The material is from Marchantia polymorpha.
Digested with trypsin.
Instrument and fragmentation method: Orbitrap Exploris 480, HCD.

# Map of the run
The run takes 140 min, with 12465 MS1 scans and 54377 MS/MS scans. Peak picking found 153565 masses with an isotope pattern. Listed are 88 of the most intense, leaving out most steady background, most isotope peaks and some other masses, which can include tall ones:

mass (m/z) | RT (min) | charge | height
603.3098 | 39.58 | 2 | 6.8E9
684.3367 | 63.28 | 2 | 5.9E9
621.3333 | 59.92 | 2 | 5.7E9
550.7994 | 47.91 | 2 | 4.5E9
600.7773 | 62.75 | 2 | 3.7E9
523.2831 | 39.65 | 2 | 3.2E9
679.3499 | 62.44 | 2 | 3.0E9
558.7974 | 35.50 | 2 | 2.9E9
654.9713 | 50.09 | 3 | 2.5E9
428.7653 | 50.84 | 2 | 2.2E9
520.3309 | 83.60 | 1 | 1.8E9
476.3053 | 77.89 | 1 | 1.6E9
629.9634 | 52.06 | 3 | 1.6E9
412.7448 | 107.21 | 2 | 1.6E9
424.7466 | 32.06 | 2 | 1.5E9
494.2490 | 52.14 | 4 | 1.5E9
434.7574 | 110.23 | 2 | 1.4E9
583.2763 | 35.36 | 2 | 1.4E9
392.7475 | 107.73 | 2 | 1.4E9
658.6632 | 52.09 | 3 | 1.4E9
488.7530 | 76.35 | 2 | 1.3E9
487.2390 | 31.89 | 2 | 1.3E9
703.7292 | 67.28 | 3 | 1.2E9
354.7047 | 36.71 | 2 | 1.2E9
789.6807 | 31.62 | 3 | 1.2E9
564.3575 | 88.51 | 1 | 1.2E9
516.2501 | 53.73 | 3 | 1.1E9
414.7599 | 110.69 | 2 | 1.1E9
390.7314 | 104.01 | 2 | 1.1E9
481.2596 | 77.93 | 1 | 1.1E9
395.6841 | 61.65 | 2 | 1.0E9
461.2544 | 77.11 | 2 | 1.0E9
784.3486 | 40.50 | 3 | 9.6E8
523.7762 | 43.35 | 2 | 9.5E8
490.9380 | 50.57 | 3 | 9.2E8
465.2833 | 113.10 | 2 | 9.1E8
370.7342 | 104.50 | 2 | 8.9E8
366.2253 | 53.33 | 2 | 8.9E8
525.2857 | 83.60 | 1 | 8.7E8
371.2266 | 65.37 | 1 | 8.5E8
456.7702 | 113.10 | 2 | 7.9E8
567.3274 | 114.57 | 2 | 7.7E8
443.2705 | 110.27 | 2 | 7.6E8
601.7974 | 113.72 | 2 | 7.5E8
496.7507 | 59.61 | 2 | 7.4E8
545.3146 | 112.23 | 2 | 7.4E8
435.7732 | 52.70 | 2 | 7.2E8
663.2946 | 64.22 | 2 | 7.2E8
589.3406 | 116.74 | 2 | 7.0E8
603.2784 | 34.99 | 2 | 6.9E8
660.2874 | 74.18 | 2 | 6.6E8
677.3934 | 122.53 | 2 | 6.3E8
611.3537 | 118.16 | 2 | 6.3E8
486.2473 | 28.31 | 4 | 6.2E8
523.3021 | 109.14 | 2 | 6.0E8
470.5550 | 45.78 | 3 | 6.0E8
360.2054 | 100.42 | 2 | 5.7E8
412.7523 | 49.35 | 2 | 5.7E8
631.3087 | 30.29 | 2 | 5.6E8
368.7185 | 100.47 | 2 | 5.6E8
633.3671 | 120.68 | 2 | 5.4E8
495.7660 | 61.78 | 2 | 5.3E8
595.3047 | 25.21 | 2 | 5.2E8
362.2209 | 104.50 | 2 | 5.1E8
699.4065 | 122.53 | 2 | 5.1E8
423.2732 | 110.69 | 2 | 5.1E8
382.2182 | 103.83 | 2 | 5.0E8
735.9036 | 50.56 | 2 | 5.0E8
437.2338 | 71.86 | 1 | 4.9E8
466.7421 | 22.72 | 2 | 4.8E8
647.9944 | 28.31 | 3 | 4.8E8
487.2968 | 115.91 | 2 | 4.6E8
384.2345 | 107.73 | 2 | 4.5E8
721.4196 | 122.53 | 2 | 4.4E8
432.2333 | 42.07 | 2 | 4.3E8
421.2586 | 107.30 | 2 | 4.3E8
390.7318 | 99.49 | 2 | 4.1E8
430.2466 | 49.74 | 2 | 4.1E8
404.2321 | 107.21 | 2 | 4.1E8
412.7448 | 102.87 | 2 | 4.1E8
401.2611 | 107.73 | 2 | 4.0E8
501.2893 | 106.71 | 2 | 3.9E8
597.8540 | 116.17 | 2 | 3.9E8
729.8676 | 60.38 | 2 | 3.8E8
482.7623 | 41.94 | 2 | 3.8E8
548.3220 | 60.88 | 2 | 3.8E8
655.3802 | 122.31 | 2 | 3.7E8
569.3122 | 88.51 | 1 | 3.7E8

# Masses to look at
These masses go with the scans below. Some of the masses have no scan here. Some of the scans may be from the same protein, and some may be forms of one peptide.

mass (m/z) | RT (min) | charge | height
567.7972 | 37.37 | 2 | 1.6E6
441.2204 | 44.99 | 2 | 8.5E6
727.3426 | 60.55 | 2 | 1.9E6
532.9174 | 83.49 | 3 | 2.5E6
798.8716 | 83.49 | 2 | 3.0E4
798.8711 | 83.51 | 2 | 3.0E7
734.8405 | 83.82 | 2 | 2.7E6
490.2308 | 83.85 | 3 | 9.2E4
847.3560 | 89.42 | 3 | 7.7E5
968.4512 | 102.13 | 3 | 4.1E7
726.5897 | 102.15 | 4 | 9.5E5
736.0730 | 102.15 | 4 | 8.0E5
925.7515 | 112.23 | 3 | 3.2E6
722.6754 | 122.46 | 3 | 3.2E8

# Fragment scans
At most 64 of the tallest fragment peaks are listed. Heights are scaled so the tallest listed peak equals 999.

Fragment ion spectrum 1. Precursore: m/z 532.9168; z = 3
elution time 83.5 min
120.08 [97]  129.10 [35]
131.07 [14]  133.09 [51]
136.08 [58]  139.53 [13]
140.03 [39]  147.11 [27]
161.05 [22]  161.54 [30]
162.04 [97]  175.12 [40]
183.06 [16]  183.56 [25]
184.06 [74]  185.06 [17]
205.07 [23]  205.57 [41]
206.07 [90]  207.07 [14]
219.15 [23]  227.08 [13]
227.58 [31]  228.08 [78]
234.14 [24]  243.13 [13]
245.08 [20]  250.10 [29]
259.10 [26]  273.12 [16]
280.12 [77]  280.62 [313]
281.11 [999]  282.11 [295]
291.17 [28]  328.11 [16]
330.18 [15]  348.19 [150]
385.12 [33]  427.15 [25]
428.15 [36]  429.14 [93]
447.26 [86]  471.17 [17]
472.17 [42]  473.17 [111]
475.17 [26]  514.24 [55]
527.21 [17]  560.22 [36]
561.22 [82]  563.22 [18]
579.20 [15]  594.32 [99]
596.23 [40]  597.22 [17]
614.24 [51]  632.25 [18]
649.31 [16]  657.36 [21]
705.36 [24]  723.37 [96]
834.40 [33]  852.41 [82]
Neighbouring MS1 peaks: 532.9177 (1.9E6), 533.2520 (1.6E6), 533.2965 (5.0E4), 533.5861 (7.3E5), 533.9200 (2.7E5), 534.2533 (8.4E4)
Peaks accounted for: [(120.08, "imm. F"), (129.10, "y1-H2O"), (147.11, "y1"), (234.14, "y2"), (291.17, "y3"), (330.18, "y4-H2O"), (348.19, "y4"), (427.15, "b4-NH3"), (447.26, "y5"), (527.21, "b5-H2O"), (594.32, "y6"), (614.24, "b6-H2O"), (632.25, "b6"), (705.36, "y7-H2O"), (723.37, "y7"), (834.40, "y8-H2O"), (852.41, "y8")]
Top candidate: QADETSLEEFVGGSK
Certainty: 0.99
Source protein: Eukaryotic translation initiation factor 5B (AXG93_4242s1090, A0A176VVP8)

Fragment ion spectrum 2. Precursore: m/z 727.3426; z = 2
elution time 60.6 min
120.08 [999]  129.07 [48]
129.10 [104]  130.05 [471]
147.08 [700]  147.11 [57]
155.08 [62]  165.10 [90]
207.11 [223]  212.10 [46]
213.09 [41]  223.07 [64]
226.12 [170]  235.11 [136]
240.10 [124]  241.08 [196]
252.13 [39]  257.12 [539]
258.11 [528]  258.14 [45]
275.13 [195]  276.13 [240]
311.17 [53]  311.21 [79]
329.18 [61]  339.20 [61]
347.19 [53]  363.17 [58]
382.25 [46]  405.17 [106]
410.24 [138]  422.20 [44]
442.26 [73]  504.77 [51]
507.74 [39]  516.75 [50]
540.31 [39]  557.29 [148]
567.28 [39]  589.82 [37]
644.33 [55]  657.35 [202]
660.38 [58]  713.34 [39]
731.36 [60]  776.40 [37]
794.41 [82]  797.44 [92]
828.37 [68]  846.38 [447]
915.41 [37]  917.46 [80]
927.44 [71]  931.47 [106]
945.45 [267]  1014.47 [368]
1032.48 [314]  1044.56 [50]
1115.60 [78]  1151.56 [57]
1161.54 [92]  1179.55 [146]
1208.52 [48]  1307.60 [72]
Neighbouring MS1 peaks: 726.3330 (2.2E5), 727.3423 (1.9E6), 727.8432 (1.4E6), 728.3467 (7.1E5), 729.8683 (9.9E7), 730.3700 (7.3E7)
Peaks accounted for: [(120.08, "imm. F"), (129.07, "y1-H2O"), (130.05, "y1-NH3"), (147.08, "y1"), (207.11, "SF-CO internal"), (235.11, "SF internal"), (257.12, "y2-H2O"), (258.11, "y2-NH3"), (275.13, "y2"), (276.13, "FQ internal"), (311.17, "b3-H2O"), (329.18, "b3"), (363.17, "SFQ internal"), (405.17, "y3-NH3"), (422.20, "y3"), (442.26, "b4"), (507.74, "b10-H2O++"), (516.75, "b10++"), (557.29, "b5"), (644.33, "b6"), (713.34, "b7-H2O"), (731.36, "b7"), (828.37, "b8-H2O"), (846.38, "b8"), (917.46, "a9"), (927.44, "b9-H2O"), (945.45, "b9"), (1014.47, "b10-H2O"), (1032.48, "b10"), (1151.56, "a11"), (1161.54, "b11-H2O"), (1179.55, "b11"), (1307.60, "b12")]
Top candidate: KAELDSSDVSFQQ
Certainty: 0.99
Source protein: Eukaryotic translation initiation factor 5B (AXG93_4242s1090, A0A176VVP8)

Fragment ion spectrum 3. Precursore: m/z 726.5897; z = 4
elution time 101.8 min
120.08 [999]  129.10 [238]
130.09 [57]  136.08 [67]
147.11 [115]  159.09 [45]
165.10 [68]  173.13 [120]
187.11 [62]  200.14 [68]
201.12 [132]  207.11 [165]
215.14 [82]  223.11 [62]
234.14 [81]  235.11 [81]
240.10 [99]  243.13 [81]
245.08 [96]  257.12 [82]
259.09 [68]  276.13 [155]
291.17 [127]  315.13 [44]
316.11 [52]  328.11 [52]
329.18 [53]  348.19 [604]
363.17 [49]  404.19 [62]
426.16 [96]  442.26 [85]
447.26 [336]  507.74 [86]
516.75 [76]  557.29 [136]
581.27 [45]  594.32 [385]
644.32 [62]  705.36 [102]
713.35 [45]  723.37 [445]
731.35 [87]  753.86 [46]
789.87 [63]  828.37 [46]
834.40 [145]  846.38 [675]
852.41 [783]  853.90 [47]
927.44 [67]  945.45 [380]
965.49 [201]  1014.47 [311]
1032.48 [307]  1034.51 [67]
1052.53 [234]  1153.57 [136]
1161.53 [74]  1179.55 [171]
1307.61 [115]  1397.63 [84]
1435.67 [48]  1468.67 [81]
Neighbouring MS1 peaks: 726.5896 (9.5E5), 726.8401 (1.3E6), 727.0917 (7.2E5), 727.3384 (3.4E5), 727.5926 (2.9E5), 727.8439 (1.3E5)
Relative to scan 1, this peptide measures about 1306.60 Da heavier. Shared peaks include scan 1's y1, y2, y3, y4, y5, y6, y7 and y8.
Peaks accounted for: [(120.08, "imm. F"), (129.10, "y1-H2O"), (130.09, "y1-NH3"), (147.11, "y1"), (173.13, "SL-CO internal"), (187.11, "VS internal"), (200.14, "b2"), (201.12, "SL internal"), (207.11, "SF-CO internal"), (215.14, "EL-CO internal"), (234.14, "y2"), (235.11, "SF internal"), (243.13, "EL internal"), (245.08, "DE internal"), (257.12, "QQ internal"), (259.09, "EE internal"), (276.13, "FQ internal"), (291.17, "y3"), (315.13, "QAD internal"), (316.11, "ADE internal"), (329.18, "b3"), (348.19, "y4"), (363.17, "SFQ internal"), (404.19, "FQQ internal"), (442.26, "b4"), (447.26, "y5"), (507.74, "b10-H2O++"), (516.75, "b10++"), (557.29, "b5"), (581.27, "b11-H2O++"), (594.32, "y6"), (644.32, "b6"), (705.36, "y7-H2O"), (713.35, "b7-H2O"), (723.37, "y7"), (731.35, "b7"), (753.86, "b14++"), (789.87, "y15-H2O++"), (828.37, "b8-H2O"), (834.40, "y8-H2O"), (846.38, "b8"), (852.41, "y8"), (853.90, "y16-H2O++"), (927.44, "b9-H2O"), (945.45, "b9"), (965.49, "y9"), (1014.47, "b10-H2O"), (1032.48, "b10"), (1034.51, "y10-H2O"), (1052.53, "y10"), (1153.57, "y11"), (1161.53, "b11-H2O"), (1179.55, "b11"), (1307.61, "b12"), (1397.63, "y13"), (1435.67, "b13"), (1468.67, "y14")]
Top candidate: KAELDSSDVSFQQADETSLEEFVGGSK
Certainty: 0.99
Source protein: Eukaryotic translation initiation factor 5B (AXG93_4242s1090, A0A176VVP8)

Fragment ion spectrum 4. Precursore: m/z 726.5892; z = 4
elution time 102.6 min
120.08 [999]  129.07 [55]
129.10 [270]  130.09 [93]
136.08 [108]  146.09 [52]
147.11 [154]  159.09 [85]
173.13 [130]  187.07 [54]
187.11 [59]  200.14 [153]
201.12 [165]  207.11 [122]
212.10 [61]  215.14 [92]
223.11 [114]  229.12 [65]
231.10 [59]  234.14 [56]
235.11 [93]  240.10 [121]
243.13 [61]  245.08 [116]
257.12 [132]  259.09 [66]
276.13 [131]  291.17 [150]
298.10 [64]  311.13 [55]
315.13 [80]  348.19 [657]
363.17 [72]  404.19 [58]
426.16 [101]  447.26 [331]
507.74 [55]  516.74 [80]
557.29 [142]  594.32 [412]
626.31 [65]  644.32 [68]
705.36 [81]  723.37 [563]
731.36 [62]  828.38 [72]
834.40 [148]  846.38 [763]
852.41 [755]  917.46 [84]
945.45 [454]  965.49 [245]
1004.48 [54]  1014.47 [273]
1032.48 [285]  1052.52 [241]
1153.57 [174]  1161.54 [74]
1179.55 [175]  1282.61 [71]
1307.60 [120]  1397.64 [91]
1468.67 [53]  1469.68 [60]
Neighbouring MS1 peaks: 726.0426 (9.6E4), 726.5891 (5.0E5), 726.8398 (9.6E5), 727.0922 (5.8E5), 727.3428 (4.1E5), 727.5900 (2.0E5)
Same precursor as scan 3. Shared peaks include that scan's y6, y7, y8, y9, y10, y11, y13 and y14.
Peaks accounted for: [(120.08, "imm. F"), (129.10, "y1-H2O"), (130.09, "y1-NH3"), (147.11, "y1"), (173.13, "SL-CO internal"), (187.07, "AD internal"), (187.11, "VS internal"), (200.14, "b2"), (201.12, "SL internal"), (207.11, "SF-CO internal"), (215.14, "EL-CO internal"), (229.12, "LD internal"), (231.10, "ET internal"), (234.14, "y2"), (235.11, "SF internal"), (243.13, "EL internal"), (245.08, "DE internal"), (257.12, "QQ internal"), (259.09, "EE internal"), (276.13, "FQ internal"), (291.17, "y3"), (315.13, "QAD internal"), (348.19, "y4"), (363.17, "SFQ internal"), (404.19, "FQQ internal"), (447.26, "y5"), (507.74, "b10-H2O++"), (516.74, "b10++"), (557.29, "b5"), (594.32, "y6"), (626.31, "b6-H2O"), (644.32, "b6"), (723.37, "y7"), (731.36, "b7"), (828.38, "b8-H2O"), (834.40, "y8-H2O"), (846.38, "b8"), (852.41, "y8"), (917.46, "a9"), (945.45, "b9"), (965.49, "y9"), (1014.47, "b10-H2O"), (1032.48, "b10"), (1052.52, "y10"), (1153.57, "y11"), (1161.54, "b11-H2O"), (1179.55, "b11"), (1282.61, "y12"), (1307.60, "b12"), (1397.64, "y13"), (1468.67, "y14"), (1469.68, "y14 iso1")]
Top candidate: KAELDSSDVSFQQADETSLEEFVGGSK
Certainty: 0.99
Source protein: Eukaryotic translation initiation factor 5B (AXG93_4242s1090, A0A176VVP8)

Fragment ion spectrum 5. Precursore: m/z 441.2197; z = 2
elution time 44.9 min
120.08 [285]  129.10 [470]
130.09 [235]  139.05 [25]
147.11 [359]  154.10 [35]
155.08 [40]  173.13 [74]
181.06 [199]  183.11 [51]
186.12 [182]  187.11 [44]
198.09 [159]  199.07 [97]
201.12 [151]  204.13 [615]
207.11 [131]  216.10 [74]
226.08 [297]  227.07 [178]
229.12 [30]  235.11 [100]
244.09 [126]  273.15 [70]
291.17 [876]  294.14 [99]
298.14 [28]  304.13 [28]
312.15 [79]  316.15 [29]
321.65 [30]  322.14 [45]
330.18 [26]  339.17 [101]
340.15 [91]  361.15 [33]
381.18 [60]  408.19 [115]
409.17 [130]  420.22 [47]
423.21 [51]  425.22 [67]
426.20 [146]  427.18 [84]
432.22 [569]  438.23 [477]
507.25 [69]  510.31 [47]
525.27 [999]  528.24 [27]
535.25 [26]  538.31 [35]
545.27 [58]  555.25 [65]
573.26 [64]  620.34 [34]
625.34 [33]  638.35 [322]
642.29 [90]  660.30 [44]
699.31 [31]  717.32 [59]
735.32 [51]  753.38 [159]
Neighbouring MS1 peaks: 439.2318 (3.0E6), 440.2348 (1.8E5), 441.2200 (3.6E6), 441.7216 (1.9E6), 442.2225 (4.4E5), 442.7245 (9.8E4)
Peaks accounted for: [(120.08, "imm. F"), (129.10, "y1-H2O"), (130.09, "y1-NH3"), (147.11, "y1"), (173.13, "LS-CO internal"), (183.11, "LS-H2O internal"), (186.12, "y2-H2O"), (187.11, "y2-NH3"), (201.12, "LS internal"), (204.13, "y2"), (207.11, "SF-CO internal"), (216.10, "a2"), (226.08, "b2-H2O"), (227.07, "b2-NH3"), (229.12, "DL internal"), (235.11, "SF internal"), (244.09, "b2"), (273.15, "y3-H2O"), (291.17, "y3"), (298.14, "DLS-H2O internal"), (304.13, "SFS-H2O internal"), (316.15, "DLS internal"), (322.14, "SFS internal"), (339.17, "b3-H2O"), (340.15, "b3-NH3"), (420.22, "y4-H2O"), (426.20, "b4-H2O"), (427.18, "b4-NH3"), (432.22, "p-H2O++"), (438.23, "y4"), (507.25, "y5-H2O"), (525.27, "y5"), (573.26, "b5-H2O"), (620.34, "y6-H2O"), (638.35, "y6"), (660.30, "b6-H2O"), (717.32, "b7-H2O"), (735.32, "b7"), (753.38, "y7")]
Top candidate: QDLSFSGK
Certainty: 0.99
Source protein: Eukaryotic translation initiation factor 5B (AXG93_4242s1090, A0A176VVP8)

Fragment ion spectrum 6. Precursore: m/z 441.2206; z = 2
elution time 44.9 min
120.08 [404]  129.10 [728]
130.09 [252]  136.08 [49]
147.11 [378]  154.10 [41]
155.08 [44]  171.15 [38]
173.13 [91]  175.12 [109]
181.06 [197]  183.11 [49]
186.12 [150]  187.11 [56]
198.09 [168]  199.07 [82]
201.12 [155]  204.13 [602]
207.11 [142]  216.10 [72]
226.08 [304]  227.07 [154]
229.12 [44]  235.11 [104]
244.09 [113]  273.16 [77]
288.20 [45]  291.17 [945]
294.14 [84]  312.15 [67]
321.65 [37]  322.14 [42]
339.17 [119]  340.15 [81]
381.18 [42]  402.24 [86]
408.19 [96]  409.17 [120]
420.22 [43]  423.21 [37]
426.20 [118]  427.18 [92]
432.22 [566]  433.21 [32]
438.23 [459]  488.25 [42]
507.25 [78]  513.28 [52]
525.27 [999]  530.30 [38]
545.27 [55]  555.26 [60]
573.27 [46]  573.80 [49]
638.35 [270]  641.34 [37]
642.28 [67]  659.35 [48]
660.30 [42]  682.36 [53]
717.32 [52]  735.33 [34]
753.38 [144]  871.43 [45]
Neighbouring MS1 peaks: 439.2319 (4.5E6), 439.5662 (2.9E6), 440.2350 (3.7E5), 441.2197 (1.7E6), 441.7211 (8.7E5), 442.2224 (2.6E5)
The same precursor as scan 5 and at about the same time. Recurring here: scan 5's b7, y1, y2, y3, y4, y5, y6 and y7.
Peaks accounted for: [(120.08, "imm. F"), (129.10, "y1-H2O"), (130.09, "y1-NH3"), (147.11, "y1"), (173.13, "LS-CO internal"), (183.11, "LS-H2O internal"), (186.12, "y2-H2O"), (187.11, "y2-NH3"), (201.12, "LS internal"), (204.13, "y2"), (207.11, "SF-CO internal"), (216.10, "a2"), (226.08, "b2-H2O"), (227.07, "b2-NH3"), (229.12, "DL internal"), (235.11, "SF internal"), (244.09, "b2"), (273.16, "y3-H2O"), (291.17, "y3"), (322.14, "SFS internal"), (339.17, "b3-H2O"), (340.15, "b3-NH3"), (420.22, "y4-H2O"), (426.20, "b4-H2O"), (427.18, "b4-NH3"), (432.22, "p-H2O++"), (438.23, "y4"), (507.25, "y5-H2O"), (525.27, "y5"), (573.27, "b5-H2O"), (638.35, "y6"), (660.30, "b6-H2O"), (717.32, "b7-H2O"), (735.33, "b7"), (753.38, "y7")]
Top candidate: QDLSFSGK
Certainty: 0.99
Source protein: Eukaryotic translation initiation factor 5B (AXG93_4242s1090, A0A176VVP8)

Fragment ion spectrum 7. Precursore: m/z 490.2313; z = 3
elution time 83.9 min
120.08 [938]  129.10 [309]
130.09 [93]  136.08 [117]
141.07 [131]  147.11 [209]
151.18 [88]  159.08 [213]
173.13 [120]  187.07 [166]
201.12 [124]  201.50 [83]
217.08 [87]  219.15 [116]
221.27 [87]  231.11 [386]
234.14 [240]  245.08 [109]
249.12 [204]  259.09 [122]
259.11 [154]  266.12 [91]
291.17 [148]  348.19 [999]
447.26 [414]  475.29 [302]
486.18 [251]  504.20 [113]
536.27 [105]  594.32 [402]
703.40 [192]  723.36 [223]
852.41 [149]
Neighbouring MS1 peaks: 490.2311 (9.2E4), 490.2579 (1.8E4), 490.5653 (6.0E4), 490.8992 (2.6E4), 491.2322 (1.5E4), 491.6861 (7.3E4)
Relative to scan 1, the neutral mass is about 128.06 Da lighter. The peaks in common include scan 1's y1, y2, y3, y4, y5, y6, y7 and y8. Moved by the same mass: that scan's b6 to 504.20 (b5 here).
Peaks accounted for: [(120.08, "imm. F"), (129.10, "y1-H2O"), (130.09, "y1-NH3"), (147.11, "y1"), (159.08, "a2"), (173.13, "SL-CO internal"), (187.07, "b2"), (201.12, "SL internal"), (217.08, "DE-CO internal"), (234.14, "y2"), (245.08, "DE internal"), (259.09, "EE internal"), (291.17, "y3"), (348.19, "y4"), (447.26, "y5"), (486.18, "b5-H2O"), (504.20, "b5"), (594.32, "y6"), (723.36, "y7"), (852.41, "y8")]
Top candidate: ADETSLEEFVGGSK
Certainty: 0.99
Source protein: Eukaryotic translation initiation factor 5B (AXG93_4242s1090, A0A176VVP8)

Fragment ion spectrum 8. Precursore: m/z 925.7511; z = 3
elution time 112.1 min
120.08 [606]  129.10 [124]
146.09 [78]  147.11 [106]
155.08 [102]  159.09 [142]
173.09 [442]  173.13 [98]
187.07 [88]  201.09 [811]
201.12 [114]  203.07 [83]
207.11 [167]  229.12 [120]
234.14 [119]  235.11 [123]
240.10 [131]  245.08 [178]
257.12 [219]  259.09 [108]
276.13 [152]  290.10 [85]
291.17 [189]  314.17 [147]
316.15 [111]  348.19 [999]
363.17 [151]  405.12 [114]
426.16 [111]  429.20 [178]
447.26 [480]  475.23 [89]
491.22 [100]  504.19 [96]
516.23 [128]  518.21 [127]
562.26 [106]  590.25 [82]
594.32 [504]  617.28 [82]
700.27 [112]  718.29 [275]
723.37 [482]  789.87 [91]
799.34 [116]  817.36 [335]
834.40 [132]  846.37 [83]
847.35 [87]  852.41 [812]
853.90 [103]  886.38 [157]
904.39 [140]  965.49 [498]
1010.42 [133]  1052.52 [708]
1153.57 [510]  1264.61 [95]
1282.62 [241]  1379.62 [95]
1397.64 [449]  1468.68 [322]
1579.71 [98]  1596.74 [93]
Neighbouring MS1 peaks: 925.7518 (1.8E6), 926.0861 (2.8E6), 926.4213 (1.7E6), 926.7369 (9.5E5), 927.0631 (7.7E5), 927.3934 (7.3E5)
Compared with scan 4, the neutral mass is about 128.10 Da lighter. The peaks in common include that scan's y7, y8, y9, y10, y11, y12, y13 and y14. Shifted by that mass: scan 4's b5 to 429.20 (b4 here), b6 to 516.23 (b5 here), b8 to 718.29 (b7 here), b9 to 817.36 (b8 here), b10 to 904.39 (b9 here).
Peaks accounted for: [(120.08, "imm. F"), (129.10, "y1-H2O"), (147.11, "y1"), (173.09, "a2"), (173.13, "SL-CO internal"), (187.07, "AD internal"), (201.09, "b2"), (201.12, "SL internal"), (203.07, "DS internal"), (207.11, "SF-CO internal"), (229.12, "LD internal"), (234.14, "y2"), (235.11, "SF internal"), (245.08, "DE internal"), (257.12, "QQ internal"), (259.09, "EE internal"), (276.13, "FQ internal"), (290.10, "DSS internal"), (291.17, "y3"), (314.17, "b3"), (316.15, "LDS internal"), (348.19, "y4"), (363.17, "SFQ internal"), (405.12, "DSSD internal"), (429.20, "b4"), (447.26, "y5"), (475.23, "FQQA internal"), (491.22, "SFQQ internal"), (516.23, "b5"), (594.32, "y6"), (700.27, "b7-H2O"), (718.29, "b7"), (723.37, "y7"), (789.87, "y15-H2O++"), (799.34, "b8-H2O"), (817.36, "b8"), (834.40, "y8-H2O"), (852.41, "y8"), (853.90, "y16-H2O++"), (886.38, "b9-H2O"), (904.39, "b9"), (965.49, "y9"), (1052.52, "y10"), (1153.57, "y11"), (1264.61, "y12-H2O"), (1282.62, "y12"), (1379.62, "y13-H2O"), (1397.64, "y13"), (1468.68, "y14"), (1579.71, "y15-NH3"), (1596.74, "y15")]
Top candidate: AELDSSDVSFQQADETSLEEFVGGSK
Certainty: 0.99
Source protein: Eukaryotic translation initiation factor 5B (AXG93_4242s1090, A0A176VVP8)

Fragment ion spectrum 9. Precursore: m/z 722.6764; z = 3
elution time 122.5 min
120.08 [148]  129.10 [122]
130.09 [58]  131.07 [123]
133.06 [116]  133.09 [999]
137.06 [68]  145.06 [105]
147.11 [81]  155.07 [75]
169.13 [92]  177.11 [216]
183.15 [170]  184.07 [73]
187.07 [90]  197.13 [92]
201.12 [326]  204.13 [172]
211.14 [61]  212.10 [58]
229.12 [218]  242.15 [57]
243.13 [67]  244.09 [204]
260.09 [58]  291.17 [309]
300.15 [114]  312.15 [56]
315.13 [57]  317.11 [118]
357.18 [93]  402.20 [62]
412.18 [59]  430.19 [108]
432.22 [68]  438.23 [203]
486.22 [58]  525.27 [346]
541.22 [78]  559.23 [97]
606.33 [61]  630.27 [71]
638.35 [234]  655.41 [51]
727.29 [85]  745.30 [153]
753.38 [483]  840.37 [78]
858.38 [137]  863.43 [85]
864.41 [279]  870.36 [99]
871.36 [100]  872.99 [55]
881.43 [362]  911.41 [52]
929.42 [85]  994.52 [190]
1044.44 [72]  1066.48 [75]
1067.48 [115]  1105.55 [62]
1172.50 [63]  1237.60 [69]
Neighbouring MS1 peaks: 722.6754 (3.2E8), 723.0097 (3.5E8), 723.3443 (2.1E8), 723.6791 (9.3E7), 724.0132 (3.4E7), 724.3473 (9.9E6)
Relative to scan 6, the neutral mass is about 1284.58 Da heavier. Shared peaks include that scan's y1, y2, y3, y4, y5, y6 and y7.
Peaks accounted for: [(120.08, "imm. F"), (129.10, "y1-H2O"), (130.09, "y1-NH3"), (145.06, "b2"), (147.11, "y1"), (184.07, "b3-H2O"), (187.07, "AD internal"), (201.12, "LS internal"), (204.13, "y2"), (229.12, "DL internal"), (242.15, "QL internal"), (243.13, "LE internal"), (244.09, "DQ internal"), (260.09, "SGD internal"), (291.17, "y3"), (300.15, "ADL internal"), (315.13, "ADQ internal"), (317.11, "b4"), (357.18, "DQL internal"), (402.20, "a5"), (412.18, "b5-H2O"), (430.19, "b5"), (432.22, "y8-H2O++"), (438.23, "y4"), (525.27, "y5"), (541.22, "b6-H2O"), (559.23, "b6"), (630.27, "b7"), (638.35, "y6"), (727.29, "b8-H2O"), (745.30, "b8"), (753.38, "y7"), (840.37, "b9-H2O"), (858.38, "b9"), (863.43, "y8-H2O"), (864.41, "y8-NH3"), (881.43, "y8"), (911.41, "b10-H2O"), (929.42, "b10"), (994.52, "y9"), (1044.44, "b11"), (1105.55, "y10-NH3"), (1172.50, "b12"), (1237.60, "y11")]
Top candidate: GSGDLEADLADQLQDLSFSGK
Certainty: 0.99
Source protein: Eukaryotic translation initiation factor 5B (AXG93_4242s1090, A0A176VVP8)

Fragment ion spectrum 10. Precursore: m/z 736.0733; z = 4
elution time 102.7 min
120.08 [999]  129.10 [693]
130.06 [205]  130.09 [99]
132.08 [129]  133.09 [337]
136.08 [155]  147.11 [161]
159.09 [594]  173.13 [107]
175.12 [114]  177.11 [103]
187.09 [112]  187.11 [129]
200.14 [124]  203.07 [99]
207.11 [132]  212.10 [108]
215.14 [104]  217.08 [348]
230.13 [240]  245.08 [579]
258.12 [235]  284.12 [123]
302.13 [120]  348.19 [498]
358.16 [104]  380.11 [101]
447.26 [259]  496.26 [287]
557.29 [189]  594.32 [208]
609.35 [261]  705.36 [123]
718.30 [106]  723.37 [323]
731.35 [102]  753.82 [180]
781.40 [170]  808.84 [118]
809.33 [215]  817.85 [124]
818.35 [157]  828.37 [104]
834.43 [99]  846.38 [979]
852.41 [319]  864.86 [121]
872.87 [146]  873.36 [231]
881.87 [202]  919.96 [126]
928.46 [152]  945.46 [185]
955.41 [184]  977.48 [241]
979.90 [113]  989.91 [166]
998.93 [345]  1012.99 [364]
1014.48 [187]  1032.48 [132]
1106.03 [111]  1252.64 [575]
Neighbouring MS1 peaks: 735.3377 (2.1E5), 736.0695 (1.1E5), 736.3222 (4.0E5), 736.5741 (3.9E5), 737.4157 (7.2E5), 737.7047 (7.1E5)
Relative to scan 3, the neutral mass is about 37.93 Da heavier. Recurring here: scan 3's b9, b10, y1, y4, y5, y6, y7 and y8.
Peaks accounted for: [(120.08, "imm. F"), (129.10, "y1-H2O"), (130.09, "y1-NH3"), (147.11, "y1"), (187.11, "VS internal"), (200.14, "b2"), (203.07, "DS internal"), (284.12, "SDV-H2O internal"), (302.13, "SDV internal"), (348.19, "y4"), (358.16, "ELD internal"), (447.26, "y5"), (557.29, "b5"), (594.32, "y6"), (705.36, "y7-H2O"), (718.30, "y13++"), (723.37, "y7"), (731.35, "b7"), (753.82, "y14++"), (808.84, "y15-H2O++"), (809.33, "y15-NH3++"), (817.85, "y15++"), (818.35, "y15++ iso1"), (828.37, "b8-H2O"), (846.38, "b8"), (852.41, "y8"), (872.87, "y16-H2O++"), (873.36, "y16-NH3++"), (881.87, "y16++"), (945.46, "b9"), (955.41, "y17++"), (979.90, "b18-H2O++"), (989.91, "y18-H2O++"), (998.93, "y18++"), (1014.48, "b10-H2O"), (1032.48, "b10")]
Top candidate: KAELDSSDVSFQQADETSLEEFVGGSK with a calcium ion in place of two protons (+37.947 Da) (unlocalised)
Certainty: 0.90
Source protein: Eukaryotic translation initiation factor 5B (AXG93_4242s1090, A0A176VVP8)

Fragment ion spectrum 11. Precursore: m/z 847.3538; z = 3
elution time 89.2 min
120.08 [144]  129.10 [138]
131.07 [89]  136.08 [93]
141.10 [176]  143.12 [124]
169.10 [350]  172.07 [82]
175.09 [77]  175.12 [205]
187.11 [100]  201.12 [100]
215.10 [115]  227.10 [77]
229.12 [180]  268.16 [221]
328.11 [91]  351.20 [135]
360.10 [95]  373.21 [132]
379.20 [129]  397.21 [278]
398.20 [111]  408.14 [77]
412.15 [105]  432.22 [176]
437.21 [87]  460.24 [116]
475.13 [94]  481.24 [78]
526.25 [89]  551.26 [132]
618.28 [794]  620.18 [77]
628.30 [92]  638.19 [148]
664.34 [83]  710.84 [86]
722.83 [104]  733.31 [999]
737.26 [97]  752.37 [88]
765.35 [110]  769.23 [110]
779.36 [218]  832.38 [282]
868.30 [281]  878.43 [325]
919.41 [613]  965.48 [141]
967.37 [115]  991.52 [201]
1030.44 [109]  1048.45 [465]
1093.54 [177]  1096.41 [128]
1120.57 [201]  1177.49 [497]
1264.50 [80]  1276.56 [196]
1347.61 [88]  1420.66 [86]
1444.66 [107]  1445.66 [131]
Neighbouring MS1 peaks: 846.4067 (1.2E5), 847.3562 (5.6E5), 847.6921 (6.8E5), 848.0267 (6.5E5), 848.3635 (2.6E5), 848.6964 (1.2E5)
Peaks accounted for: [(136.08, "imm. Y"), (141.10, "PA-CO internal"), (169.10, "PA internal"), (175.12, "y1"), (187.11, "a2"), (201.12, "VE-CO internal"), (215.10, "b2"), (227.10, "EP internal"), (229.12, "VE internal"), (268.16, "PAV internal"), (360.10, "DDE internal"), (397.21, "VEPA internal"), (408.14, "DEY internal"), (432.22, "y3"), (475.13, "DDDE internal"), (526.25, "PAVEE internal"), (618.28, "y5"), (722.83, "y13++"), (733.31, "y6"), (737.26, "b6"), (832.38, "y7"), (868.30, "b7"), (919.41, "y8"), (967.37, "b8"), (1030.44, "y9-H2O"), (1048.45, "y9"), (1096.41, "b9"), (1177.49, "y10"), (1264.50, "b11"), (1276.56, "y11"), (1347.61, "y12"), (1444.66, "y13"), (1445.66, "y13 iso1")]
Top candidate: VDDDEYMVEPAVEESVN(deam)GEQER
Certainty: 0.99
Source protein: Eukaryotic translation initiation factor 5B (AXG93_4242s1090, A0A176VVP8)

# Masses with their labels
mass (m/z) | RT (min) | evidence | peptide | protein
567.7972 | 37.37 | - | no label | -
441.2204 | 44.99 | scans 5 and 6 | QDLSFSGK | Eukaryotic translation initiation factor 5B (A0A176VVP8)
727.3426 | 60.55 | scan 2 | KAELDSSDVSFQQ | Eukaryotic translation initiation factor 5B (A0A176VVP8)
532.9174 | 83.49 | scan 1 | QADETSLEEFVGGSK | Eukaryotic translation initiation factor 5B (A0A176VVP8)
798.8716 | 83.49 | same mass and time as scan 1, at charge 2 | QADETSLEEFVGGSK | Eukaryotic translation initiation factor 5B (A0A176VVP8)
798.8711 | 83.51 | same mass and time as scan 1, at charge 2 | QADETSLEEFVGGSK | Eukaryotic translation initiation factor 5B (A0A176VVP8)
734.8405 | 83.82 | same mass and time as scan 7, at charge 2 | ADETSLEEFVGGSK | Eukaryotic translation initiation factor 5B (A0A176VVP8)
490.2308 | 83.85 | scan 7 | ADETSLEEFVGGSK | Eukaryotic translation initiation factor 5B (A0A176VVP8)
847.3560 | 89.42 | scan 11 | VDDDEYMVEPAVEESVN(deam)GEQER | Eukaryotic translation initiation factor 5B (A0A176VVP8)
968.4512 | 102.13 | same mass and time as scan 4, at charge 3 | KAELDSSDVSFQQADETSLEEFVGGSK | Eukaryotic translation initiation factor 5B (A0A176VVP8)
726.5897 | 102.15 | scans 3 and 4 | KAELDSSDVSFQQADETSLEEFVGGSK | Eukaryotic translation initiation factor 5B (A0A176VVP8)
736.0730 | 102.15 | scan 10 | KAELDSSDVSFQQADETSLEEFVGGSK with a calcium ion in place of two protons (+37.947 Da) (unlocalised) | Eukaryotic translation initiation factor 5B (A0A176VVP8)
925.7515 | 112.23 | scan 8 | AELDSSDVSFQQADETSLEEFVGGSK | Eukaryotic translation initiation factor 5B (A0A176VVP8)
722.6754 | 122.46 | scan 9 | GSGDLEADLADQLQDLSFSGK | Eukaryotic translation initiation factor 5B (A0A176VVP8)

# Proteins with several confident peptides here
- Scans 1, 2, 3, 4, 5, 6, 7, 8, 9, 10 and 11: 8 peptides of Eukaryotic translation initiation factor 5B (AXG93_4242s1090, A0A176VVP8). These scans cover residues 40-82 and 92-118 of its 1601 residues.